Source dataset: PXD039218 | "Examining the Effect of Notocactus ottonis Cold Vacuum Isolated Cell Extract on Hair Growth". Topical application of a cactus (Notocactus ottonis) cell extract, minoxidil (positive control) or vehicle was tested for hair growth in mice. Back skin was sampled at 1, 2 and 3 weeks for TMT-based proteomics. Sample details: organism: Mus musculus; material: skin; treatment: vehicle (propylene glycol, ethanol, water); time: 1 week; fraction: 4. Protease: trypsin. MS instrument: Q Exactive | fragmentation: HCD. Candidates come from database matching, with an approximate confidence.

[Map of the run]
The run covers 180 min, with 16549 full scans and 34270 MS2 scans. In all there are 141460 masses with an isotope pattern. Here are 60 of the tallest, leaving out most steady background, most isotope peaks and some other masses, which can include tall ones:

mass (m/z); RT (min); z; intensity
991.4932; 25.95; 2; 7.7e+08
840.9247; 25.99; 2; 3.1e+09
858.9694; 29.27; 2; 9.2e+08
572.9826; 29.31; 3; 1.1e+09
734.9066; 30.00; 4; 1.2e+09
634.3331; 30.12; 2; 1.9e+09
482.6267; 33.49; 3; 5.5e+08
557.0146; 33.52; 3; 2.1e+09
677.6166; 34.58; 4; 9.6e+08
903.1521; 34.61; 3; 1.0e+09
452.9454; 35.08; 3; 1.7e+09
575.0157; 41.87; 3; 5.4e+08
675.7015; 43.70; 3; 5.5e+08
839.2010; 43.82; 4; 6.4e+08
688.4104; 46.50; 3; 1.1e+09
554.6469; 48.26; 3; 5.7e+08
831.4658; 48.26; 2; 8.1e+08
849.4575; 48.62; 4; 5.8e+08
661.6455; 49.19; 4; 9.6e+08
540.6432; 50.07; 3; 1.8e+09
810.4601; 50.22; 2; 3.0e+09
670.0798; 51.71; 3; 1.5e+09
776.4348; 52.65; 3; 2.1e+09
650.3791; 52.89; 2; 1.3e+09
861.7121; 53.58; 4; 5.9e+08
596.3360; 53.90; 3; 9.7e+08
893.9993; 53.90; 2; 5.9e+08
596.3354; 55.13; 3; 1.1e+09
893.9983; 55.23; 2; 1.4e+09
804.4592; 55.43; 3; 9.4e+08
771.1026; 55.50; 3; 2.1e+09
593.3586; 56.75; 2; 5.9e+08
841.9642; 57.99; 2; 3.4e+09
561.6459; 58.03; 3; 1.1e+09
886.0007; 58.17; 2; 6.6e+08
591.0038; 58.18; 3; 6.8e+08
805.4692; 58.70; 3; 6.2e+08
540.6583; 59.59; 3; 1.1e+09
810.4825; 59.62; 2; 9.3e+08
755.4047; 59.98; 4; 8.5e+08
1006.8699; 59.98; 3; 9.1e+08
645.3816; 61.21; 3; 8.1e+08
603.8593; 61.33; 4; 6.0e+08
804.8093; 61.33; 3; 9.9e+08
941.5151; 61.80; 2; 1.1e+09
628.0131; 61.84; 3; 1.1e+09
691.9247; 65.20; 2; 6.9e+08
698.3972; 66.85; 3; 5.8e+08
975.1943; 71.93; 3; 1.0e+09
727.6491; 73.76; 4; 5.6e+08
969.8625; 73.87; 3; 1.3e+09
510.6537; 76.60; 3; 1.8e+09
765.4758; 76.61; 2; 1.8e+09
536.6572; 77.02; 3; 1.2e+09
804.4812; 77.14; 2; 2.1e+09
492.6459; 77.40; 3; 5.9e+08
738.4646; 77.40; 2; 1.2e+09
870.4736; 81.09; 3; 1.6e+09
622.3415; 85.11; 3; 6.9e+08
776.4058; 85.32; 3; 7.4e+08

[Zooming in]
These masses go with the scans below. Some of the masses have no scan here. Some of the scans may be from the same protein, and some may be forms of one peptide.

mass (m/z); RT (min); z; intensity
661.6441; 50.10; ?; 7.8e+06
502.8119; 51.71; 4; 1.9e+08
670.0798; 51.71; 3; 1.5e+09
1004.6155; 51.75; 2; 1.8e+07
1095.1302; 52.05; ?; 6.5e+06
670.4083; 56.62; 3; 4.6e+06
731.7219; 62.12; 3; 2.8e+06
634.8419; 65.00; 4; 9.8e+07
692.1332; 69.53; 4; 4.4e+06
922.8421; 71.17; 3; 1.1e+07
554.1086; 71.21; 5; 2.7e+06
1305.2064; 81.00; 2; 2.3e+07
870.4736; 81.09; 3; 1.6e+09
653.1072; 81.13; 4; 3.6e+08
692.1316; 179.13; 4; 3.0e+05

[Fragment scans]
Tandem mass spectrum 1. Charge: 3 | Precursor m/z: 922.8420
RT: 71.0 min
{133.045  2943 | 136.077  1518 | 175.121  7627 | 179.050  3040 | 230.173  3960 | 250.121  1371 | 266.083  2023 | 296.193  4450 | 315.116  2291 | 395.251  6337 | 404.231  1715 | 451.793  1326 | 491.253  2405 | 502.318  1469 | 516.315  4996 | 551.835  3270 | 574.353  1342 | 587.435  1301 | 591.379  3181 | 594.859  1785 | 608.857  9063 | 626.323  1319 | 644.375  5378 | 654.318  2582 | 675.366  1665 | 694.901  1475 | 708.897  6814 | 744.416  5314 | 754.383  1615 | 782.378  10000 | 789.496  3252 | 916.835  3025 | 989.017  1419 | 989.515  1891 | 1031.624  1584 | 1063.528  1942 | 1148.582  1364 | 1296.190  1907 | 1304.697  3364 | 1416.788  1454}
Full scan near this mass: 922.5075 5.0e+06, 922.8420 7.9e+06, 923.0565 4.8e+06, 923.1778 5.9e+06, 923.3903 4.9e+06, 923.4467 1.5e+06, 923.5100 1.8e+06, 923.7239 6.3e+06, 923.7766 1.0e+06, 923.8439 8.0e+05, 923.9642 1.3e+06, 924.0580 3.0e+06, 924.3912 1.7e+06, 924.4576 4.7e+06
What each peak is: y1 +R (175.121), y4 +FLR (591.379), y4^2 (296.193), y6^2 +TD (404.231), y11^2 (675.366), y17^2 (989.017), b1 +(+229.16)-K(+229.16) (587.435), b3 +SD (789.496), b3^2 (395.251), b4^2 +L (451.793), b5 +E (1031.624), b5^2 (516.315), b6^2 +A (551.835), b7^2 +N (608.857), b8^2 +A (644.375), b9 +E (1416.788), b9^2 (708.897), b10^2 +A (744.416), y4-NH3 (574.353), y9-NH3 (1148.582), p-NH3^3 (916.835), whole tag (230.173), y17^2 isotope (989.515)
Putative peptide: (+229.16)-K(+229.16)SDLEANAEALTQETDFLRR isolated at M+1
ID confidence: 99%

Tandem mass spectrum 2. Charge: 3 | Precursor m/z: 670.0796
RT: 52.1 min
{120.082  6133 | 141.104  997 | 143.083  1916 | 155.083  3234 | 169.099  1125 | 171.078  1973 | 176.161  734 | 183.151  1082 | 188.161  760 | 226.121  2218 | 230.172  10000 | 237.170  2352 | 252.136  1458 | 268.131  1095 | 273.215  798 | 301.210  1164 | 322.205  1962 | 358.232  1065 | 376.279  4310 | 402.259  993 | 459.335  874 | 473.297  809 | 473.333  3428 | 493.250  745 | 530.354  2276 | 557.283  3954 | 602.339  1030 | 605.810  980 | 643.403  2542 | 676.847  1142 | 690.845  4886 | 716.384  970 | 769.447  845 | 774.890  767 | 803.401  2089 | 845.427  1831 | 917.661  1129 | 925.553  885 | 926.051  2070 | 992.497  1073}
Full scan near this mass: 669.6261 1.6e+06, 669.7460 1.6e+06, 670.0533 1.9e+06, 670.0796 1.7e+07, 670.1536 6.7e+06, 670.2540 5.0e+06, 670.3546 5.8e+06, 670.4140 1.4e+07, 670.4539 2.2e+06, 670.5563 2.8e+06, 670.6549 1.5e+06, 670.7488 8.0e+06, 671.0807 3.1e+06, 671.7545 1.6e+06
What each peak is: y1 +K(+229.16) (376.279), y4 +ALK(+229.16) (917.661), y4^2 (459.335), b1 +(+229.16)-A (301.210), b2 +T (402.259), b3 +A (473.297), b4 +E (602.339), b5 +N (716.384), b6 +E (845.427), b7 +F (992.497), a1 (273.215), F immonium (120.082), whole tag (230.172)
Putative peptide: (+229.16)-ATAENEFVALK(+229.16)K(+229.16)
ID confidence: 95%

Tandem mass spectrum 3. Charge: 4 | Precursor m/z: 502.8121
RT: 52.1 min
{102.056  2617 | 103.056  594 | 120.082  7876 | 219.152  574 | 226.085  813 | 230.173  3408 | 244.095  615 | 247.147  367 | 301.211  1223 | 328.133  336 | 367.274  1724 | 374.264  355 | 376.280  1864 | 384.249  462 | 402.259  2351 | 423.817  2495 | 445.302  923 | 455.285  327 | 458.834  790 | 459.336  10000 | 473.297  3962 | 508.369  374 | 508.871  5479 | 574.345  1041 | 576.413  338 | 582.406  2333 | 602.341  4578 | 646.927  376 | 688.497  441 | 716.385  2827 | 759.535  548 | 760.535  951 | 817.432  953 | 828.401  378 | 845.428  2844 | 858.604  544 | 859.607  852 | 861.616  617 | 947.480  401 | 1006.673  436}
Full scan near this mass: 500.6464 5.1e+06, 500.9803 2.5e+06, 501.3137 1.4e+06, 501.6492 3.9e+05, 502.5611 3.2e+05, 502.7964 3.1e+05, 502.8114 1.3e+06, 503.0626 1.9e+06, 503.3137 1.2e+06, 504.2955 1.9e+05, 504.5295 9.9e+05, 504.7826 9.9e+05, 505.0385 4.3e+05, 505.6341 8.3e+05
Same neutral mass as scan 2, in a different charge state and at about the same time. Shared peaks include that scan's b1, b2, b3, b4, b5, b6, y1 and y4^2.
What each peak is: y1 +K(+229.16) (376.280), y2^2 +K(+229.16) (367.274), y3^2 +L (423.817), y4^2 +A (459.336), y5^2 +V (508.871), y6^2 +F (582.406), y7^2 +E (646.927), b1 +(+229.16)-A (301.211), b2 +T (402.259), b3 +A (473.297), b4 +E (602.341), b5 +N (716.385), b6 +E (845.428), b2-H2O (384.249), b3-H2O (455.285), b6-NH3 (828.401), a2 (374.264), a3 (445.302), a4 (574.345), a6 (817.432), internal FV-CO (219.152), internal EN-H2O (226.085), internal EN (244.095), internal FV (247.147), E immonium (102.056), F immonium (120.082), whole tag (230.173)
Putative peptide: (+229.16)-ATAENEFVALK(+229.16)K(+229.16)
ID confidence: 99%

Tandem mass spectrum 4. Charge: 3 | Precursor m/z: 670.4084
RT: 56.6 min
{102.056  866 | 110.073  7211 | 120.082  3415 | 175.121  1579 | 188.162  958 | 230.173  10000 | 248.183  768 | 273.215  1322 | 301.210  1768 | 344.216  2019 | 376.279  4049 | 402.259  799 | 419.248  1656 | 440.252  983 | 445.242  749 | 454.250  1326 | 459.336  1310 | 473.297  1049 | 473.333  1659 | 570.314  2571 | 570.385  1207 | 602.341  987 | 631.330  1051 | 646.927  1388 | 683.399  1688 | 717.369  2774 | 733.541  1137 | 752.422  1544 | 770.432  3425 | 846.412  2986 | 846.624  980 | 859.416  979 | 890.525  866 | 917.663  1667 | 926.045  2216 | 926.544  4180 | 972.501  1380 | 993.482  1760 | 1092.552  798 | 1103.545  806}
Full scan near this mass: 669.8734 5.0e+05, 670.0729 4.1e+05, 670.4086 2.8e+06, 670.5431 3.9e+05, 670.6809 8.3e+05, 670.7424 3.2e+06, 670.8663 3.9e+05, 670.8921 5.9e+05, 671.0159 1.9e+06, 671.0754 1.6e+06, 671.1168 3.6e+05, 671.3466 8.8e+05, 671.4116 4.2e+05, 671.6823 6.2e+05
Against scan 3, the neutral mass is about 0.98 Da heavier. Shared peaks include that scan's b1, b2, b3, b4, y1, y4^2 and y7^2. Shifted by that mass: scan 3's b5 to 717.369, b6 to 846.412.
What each peak is: y1 +K(+229.16) (376.279), y2 +K(+229.16) (733.541), y3 +L (846.624), y4 +A (917.663), y4^2 (459.336), y7^2 +EFV (646.927), b1 +(+229.16)-A (301.210), b2 +T (402.259), b3 +A (473.297), b4 +E (602.341), b5 +N(+0.98) (717.369), b6 +E (846.412), b7 +F (993.482), b8 +V (1092.552), a1 (273.215), E immonium (102.056), F immonium (120.082), whole tag (230.173)
Putative peptide: (+229.16)-ATAEN(+0.98)EFVALK(+229.16)K(+229.16)
ID confidence: 99%

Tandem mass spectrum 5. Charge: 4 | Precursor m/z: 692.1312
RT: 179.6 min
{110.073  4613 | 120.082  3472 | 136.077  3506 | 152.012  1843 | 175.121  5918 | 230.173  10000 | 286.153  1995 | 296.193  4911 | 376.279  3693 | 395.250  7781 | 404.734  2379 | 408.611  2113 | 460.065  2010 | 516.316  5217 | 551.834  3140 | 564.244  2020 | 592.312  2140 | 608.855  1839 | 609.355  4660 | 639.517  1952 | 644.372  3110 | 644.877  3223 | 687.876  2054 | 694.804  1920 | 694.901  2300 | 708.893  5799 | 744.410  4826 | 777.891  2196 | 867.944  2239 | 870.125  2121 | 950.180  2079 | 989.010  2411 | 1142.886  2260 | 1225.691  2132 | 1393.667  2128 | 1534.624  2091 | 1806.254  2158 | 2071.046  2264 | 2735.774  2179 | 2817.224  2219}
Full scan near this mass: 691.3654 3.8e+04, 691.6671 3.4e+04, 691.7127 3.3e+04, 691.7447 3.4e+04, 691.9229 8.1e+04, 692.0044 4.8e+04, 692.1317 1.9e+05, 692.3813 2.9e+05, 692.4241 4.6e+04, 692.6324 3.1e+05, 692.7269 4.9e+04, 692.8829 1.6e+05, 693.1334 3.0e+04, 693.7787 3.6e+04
What each peak is: y1 +R (175.121), y4^2 +FLR (296.193), y15^2 (867.944), y17^2 +LE (989.010), b3^2 +(+229.16)-K(+229.16)SD (395.250), b5^2 +LE (516.316), b6^2 +A (551.834), b7^2 +N (608.855), b8^2 +A (644.372), b9^2 +E (708.893), b10^2 +A (744.410), p-NH3^4 (687.876), F immonium (120.082), whole tag (230.173), b8^2 isotope (644.877)
Putative peptide: (+229.16)-K(+229.16)SDLEANAEALTQETDFLRR
ID confidence: 90%

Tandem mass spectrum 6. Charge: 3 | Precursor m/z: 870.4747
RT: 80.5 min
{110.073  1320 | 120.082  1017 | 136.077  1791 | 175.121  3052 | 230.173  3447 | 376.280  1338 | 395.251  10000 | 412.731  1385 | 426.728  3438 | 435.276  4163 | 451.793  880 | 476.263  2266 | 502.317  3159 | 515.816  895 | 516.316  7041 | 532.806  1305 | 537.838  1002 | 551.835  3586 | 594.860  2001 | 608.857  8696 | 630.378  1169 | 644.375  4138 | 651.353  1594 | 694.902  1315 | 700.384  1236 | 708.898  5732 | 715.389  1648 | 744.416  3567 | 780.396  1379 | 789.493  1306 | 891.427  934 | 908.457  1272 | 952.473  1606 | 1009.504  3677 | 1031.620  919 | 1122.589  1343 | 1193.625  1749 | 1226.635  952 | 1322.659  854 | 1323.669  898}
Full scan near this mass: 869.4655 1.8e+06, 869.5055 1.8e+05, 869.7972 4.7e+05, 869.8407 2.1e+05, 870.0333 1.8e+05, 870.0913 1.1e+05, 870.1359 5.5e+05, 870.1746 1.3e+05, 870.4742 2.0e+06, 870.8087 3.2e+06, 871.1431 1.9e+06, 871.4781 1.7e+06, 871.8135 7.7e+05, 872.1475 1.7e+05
Compared with scan 5, this peptide measures about 156.09 Da lighter. The peaks in common include scan 5's b3^2, b5^2, b6^2, b7^2, b8^2, b9^2, b10^2 and y1.
What each peak is: y1 +R (175.121), y3 +FL (435.276), y5 +TD (651.353), y6 +E (780.396), y7 +Q (908.457), y8 +T (1009.504), y9 +L (1122.589), y10 +A (1193.625), b3 +(+229.16)-K(+229.16)SD (789.493), b3^2 (395.251), b4^2 +L (451.793), b5 +E (1031.620), b5^2 (516.316), b6^2 +A (551.835), b7^2 +N (608.857), b8^2 +A (644.375), b9^2 +E (708.898), b10^2 +A (744.416), y7-NH3 (891.427), b9-NH3^2 (700.384), F immonium (120.082), whole tag (230.173)
Putative peptide: (+229.16)-K(+229.16)SDLEANAEALTQETDFLR
ID confidence: 99%

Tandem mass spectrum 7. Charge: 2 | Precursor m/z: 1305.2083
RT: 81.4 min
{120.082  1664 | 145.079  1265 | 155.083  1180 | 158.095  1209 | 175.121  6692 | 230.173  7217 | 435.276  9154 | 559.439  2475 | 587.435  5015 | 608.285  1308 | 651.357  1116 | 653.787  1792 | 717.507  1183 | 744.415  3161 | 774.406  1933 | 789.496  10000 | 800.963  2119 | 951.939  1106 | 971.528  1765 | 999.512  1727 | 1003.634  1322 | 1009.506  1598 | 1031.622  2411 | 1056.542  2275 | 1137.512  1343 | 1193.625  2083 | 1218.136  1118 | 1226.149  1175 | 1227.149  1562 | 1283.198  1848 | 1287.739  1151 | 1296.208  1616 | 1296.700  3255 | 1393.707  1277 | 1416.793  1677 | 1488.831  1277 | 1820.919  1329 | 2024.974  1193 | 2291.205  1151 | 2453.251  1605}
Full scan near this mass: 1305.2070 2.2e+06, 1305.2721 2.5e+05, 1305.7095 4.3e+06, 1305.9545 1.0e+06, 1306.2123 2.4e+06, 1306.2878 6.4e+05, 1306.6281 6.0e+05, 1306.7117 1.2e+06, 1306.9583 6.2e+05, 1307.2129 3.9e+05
Same neutral mass as scan 6, in a different charge state. Recurring here: that scan's b3, b5, b10^2, y1, y3, y5, y8 and y10.
What each peak is: y1 +R (175.121), y3 +FL (435.276), y5 +TD (651.357), y8 +TQE (1009.506), y10 +AL (1193.625), y12 +AE (1393.707), y16 (1820.919), b1 +(+229.16)-K(+229.16) (587.435), b3 +SD (789.496), b5 +LE (1031.622), b8 +ANA (1287.739), b9 +E (1416.793), b10^2 +A (744.415), b11^2 +L (800.963), b18^2 (1218.136), y1-NH3 (158.095), b14-NH3^2 (971.528), a1 (559.439), a5 (1003.634), p-H2O^2 (1296.208), p-NH3^2 (1296.700), F immonium (120.082), whole tag (230.173)
Putative peptide: (+229.16)-K(+229.16)SDLEANAEALTQETDFLR
ID confidence: 99%

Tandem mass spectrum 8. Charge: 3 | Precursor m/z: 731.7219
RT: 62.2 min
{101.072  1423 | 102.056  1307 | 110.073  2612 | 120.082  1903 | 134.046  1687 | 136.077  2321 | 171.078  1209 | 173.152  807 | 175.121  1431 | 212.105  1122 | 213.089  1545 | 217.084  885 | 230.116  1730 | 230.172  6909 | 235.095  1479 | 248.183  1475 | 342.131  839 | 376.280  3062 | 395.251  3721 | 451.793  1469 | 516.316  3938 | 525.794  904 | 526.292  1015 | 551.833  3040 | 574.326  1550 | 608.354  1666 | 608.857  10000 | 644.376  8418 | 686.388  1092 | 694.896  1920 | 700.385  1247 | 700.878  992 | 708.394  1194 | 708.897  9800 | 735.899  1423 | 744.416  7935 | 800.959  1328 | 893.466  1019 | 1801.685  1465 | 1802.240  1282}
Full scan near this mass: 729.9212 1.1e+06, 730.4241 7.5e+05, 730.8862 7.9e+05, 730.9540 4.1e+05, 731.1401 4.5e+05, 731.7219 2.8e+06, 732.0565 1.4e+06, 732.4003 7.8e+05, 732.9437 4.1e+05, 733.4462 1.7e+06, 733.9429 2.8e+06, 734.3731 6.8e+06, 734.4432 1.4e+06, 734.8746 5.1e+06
Compared with scan 7, this peptide measures about 416.26 Da lighter. Shared peaks include that scan's b10^2 and b11^2. Moved by the same mass: that scan's y5 to 235.095 (y2 here).
What each peak is: y1 +D (134.046), y2 +T (235.095), b3^2 +(+229.16)-K(+229.16)SD (395.251), b4^2 +L (451.793), b5^2 +E (516.316), b6^2 +A (551.833), b7^2 +N (608.857), b8^2 +A (644.376), b9^2 +E (708.897), b10^2 +A (744.416), b11^2 +L (800.959), y2-H2O (217.084), b9-NH3^2 (700.385), b10-NH3^2 (735.899), internal TQ-H2O (212.105), internal TQ (230.116), Q immonium (101.072), E immonium (102.056), whole tag (230.172)
Putative peptide: (+229.16)-K(+229.16)SDLEANAEALTQETD
ID confidence: 99%

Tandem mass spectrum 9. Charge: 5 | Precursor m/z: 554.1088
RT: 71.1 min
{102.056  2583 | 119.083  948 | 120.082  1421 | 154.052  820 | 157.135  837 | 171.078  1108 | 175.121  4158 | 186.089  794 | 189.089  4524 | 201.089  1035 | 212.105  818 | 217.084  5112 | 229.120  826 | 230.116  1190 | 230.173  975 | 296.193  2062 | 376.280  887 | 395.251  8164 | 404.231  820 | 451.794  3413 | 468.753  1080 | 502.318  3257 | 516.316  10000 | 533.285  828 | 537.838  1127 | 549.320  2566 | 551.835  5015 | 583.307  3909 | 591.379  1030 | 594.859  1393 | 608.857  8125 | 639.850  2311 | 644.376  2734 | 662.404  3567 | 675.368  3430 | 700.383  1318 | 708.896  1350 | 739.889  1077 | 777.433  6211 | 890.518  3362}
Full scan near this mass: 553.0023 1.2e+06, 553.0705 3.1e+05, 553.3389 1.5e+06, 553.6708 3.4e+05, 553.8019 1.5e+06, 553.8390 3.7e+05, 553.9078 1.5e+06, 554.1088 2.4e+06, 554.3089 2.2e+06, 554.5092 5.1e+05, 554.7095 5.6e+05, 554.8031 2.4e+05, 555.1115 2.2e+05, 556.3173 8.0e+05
What each peak is: y1 +R (175.121), y4 +FLR (591.379), y4^2 (296.193), y6^2 +TD (404.231), y7^2 +E (468.753), y9^2 +TQ (583.307), y10^2 +L (639.850), y11^2 +A (675.368), y12^2 +E (739.889), b3^2 +(+229.16)-K(+229.16)SD (395.251), b4^2 +L (451.794), b5^2 +E (516.316), b6^2 +A (551.835), b7^2 +N (608.857), b8^2 +A (644.376), b9^2 +E (708.896), b9-NH3^2 (700.383), internal AN (186.089), internal TD-CO (189.089), internal EA (201.089), internal TQ-H2O (212.105), internal TD (217.084), internal DL (229.120), internal TQ (230.116), E immonium (102.056), F immonium (120.082), whole tag (230.173)
Putative peptide: (+229.16)-K(+229.16)SDLEANAEALTQETDFLRR isolated at M+1
ID confidence: 99%

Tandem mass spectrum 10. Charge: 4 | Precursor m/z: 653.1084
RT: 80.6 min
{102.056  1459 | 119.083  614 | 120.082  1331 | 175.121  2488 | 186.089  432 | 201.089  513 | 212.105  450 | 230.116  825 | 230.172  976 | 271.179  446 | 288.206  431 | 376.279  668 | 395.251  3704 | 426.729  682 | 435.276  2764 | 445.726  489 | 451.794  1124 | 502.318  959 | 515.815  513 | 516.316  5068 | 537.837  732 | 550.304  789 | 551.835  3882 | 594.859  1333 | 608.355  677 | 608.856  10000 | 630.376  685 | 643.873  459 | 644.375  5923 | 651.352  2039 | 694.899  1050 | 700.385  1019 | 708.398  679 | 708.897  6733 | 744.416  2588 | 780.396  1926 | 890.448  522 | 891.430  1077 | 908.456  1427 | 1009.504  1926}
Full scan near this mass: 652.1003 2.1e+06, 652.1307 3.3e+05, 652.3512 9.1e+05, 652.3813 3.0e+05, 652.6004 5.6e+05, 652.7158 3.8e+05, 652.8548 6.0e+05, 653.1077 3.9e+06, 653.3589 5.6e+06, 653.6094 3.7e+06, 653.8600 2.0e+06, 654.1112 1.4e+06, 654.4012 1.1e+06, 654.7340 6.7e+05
The same neutral mass as scan 6, at another charge and at about the same time. Recurring here: that scan's b9^2, b10^2, y1, y3, y5, y6, y7 and y8.
What each peak is: y1 +R (175.121), y2 +L (288.206), y3 +F (435.276), y4 +D (550.304), y5 +T (651.352), y6 +E (780.396), y7 +Q (908.456), y8 +T (1009.504), b3^2 +(+229.16)-K(+229.16)SD (395.251), b4^2 +L (451.794), b5^2 +E (516.316), b6^2 +A (551.835), b7^2 +N (608.856), b8^2 +A (644.375), b9^2 +E (708.897), b10^2 +A (744.416), y2-NH3 (271.179), y7-H2O (890.448), y7-NH3 (891.430), y7-H2O^2 (445.726), b9-NH3^2 (700.385), internal AN (186.089), internal EA (201.089), internal TQ-H2O (212.105), internal TQ (230.116), E immonium (102.056), F immonium (120.082), whole tag (230.172)
Putative peptide: (+229.16)-K(+229.16)SDLEANAEALTQETDFLR
ID confidence: 99%

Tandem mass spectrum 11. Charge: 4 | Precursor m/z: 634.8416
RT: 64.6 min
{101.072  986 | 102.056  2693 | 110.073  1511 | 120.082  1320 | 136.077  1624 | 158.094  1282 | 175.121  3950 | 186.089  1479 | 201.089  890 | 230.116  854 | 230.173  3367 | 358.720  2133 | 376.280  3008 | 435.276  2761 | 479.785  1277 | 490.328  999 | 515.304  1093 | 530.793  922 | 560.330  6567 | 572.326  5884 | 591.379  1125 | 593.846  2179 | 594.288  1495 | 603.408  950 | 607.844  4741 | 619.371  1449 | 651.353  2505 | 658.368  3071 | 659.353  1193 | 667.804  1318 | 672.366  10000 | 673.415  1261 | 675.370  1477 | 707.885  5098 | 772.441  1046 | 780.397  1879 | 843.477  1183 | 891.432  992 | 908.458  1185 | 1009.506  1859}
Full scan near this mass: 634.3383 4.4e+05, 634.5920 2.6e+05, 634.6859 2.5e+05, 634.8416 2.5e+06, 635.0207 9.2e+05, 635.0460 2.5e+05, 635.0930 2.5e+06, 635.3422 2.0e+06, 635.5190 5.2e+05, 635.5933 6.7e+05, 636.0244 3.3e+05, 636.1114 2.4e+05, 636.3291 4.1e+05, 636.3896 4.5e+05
What each peak is: y1 +R (175.121), y4 +FLR (591.379), y11^2 (675.370), b3 +(+229.16)-KSD (560.330), b4 +L (673.415), y1-NH3 (158.094), Q immonium (101.072), E immonium (102.056), F immonium (120.082), whole tag (230.173)
Putative peptide: (+229.16)-KSDLEANAEALTQETDFLRR
ID confidence: 60%
Other possibilities: K(+229.16)SDLEANAEALTQETDFLRR (20%); anything else (20%)
Positional isomers that this scan does not fully resolve.

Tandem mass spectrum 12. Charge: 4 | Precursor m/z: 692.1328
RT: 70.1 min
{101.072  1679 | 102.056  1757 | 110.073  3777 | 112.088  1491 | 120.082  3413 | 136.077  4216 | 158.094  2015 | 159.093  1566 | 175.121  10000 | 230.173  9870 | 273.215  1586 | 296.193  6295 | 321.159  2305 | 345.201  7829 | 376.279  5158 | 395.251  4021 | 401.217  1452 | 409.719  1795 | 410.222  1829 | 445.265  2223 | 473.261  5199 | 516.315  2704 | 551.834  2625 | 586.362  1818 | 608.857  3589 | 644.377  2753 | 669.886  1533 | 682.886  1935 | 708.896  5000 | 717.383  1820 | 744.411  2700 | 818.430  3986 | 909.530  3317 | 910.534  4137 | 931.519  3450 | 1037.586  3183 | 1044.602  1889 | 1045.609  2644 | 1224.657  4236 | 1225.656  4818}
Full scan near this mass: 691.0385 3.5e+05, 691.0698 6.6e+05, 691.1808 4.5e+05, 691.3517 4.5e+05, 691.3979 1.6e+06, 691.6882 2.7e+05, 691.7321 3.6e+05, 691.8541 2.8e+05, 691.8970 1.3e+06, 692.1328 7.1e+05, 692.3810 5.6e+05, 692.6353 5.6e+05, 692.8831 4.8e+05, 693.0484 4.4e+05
Same precursor as scan 5, but 109 min earlier. Shared peaks include scan 5's b5^2, b6^2, b7^2, b8^2, b9^2, b10^2, y1 and y4^2.
What each peak is: y1 +R (175.121), y4^2 +FLR (296.193), b3^2 +(+229.16)-K(+229.16)SD (395.251), b5^2 +LE (516.315), b6^2 +A (551.834), b7^2 +N (608.857), b8^2 +A (644.377), b9^2 +E (708.896), b10^2 +A (744.411), y1-NH3 (158.094), Q immonium (101.072), E immonium (102.056), R-NH3 immonium (112.088), F immonium (120.082), whole tag (230.173)
Putative peptide: (+229.16)-K(+229.16)SDLEANAEALTQETDFLRR
ID confidence: 90%
Further peaks fit a co-eluting peptide: (+229.16)-DQPFTILYR [z=2] - b2 (473.261), b4 (717.383), b5 (818.430), y7 (909.530), b6 (931.519), y8 (1037.586), b7 (1044.602)

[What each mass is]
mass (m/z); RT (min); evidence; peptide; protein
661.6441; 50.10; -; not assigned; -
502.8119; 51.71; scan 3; (+229.16)-ATAENEFVALK(+229.16)K(+229.16); Krt86 (or a close relative)
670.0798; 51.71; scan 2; (+229.16)-ATAENEFVALK(+229.16)K(+229.16); Krt86 (or a close relative)
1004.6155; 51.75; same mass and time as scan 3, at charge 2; (+229.16)-ATAENEFVALK(+229.16)K(+229.16); Krt86 (or a close relative)
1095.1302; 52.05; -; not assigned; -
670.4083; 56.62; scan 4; (+229.16)-ATAEN(+0.98)EFVALK(+229.16)K(+229.16); Krt86 (or a close relative)
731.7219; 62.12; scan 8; (+229.16)-K(+229.16)SDLEANAEALTQETD; Krt86 (or a close relative)
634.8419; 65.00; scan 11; (+229.16)-KSDLEANAEALTQETDFLRR (site uncertain); Krt86 (or a close relative)
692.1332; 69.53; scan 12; (+229.16)-K(+229.16)SDLEANAEALTQETDFLRR; Krt86 (or a close relative)
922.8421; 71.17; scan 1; (+229.16)-K(+229.16)SDLEANAEALTQETDFLRR isolated at M+1; Krt86 (or a close relative)
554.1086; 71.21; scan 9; (+229.16)-K(+229.16)SDLEANAEALTQETDFLRR isolated at M+1; Krt86 (or a close relative)
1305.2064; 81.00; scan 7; (+229.16)-K(+229.16)SDLEANAEALTQETDFLR; Krt86 (or a close relative)
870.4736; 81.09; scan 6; (+229.16)-K(+229.16)SDLEANAEALTQETDFLR; Krt86 (or a close relative)
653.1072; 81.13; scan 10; (+229.16)-K(+229.16)SDLEANAEALTQETDFLR; Krt86 (or a close relative)
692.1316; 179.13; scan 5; (+229.16)-K(+229.16)SDLEANAEALTQETDFLRR; Krt86 (or a close relative)

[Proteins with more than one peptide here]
- Scans 1, 2, 3, 4, 5, 6, 7, 8, 9, 10, 11 and 12: 4 peptides of Keratin, type II cuticular Hb6 (Krt86, P97861, Mus musculus). These scans cover residues 202-213 and 222-241 of its 486 residues. Each could also come from a close relative.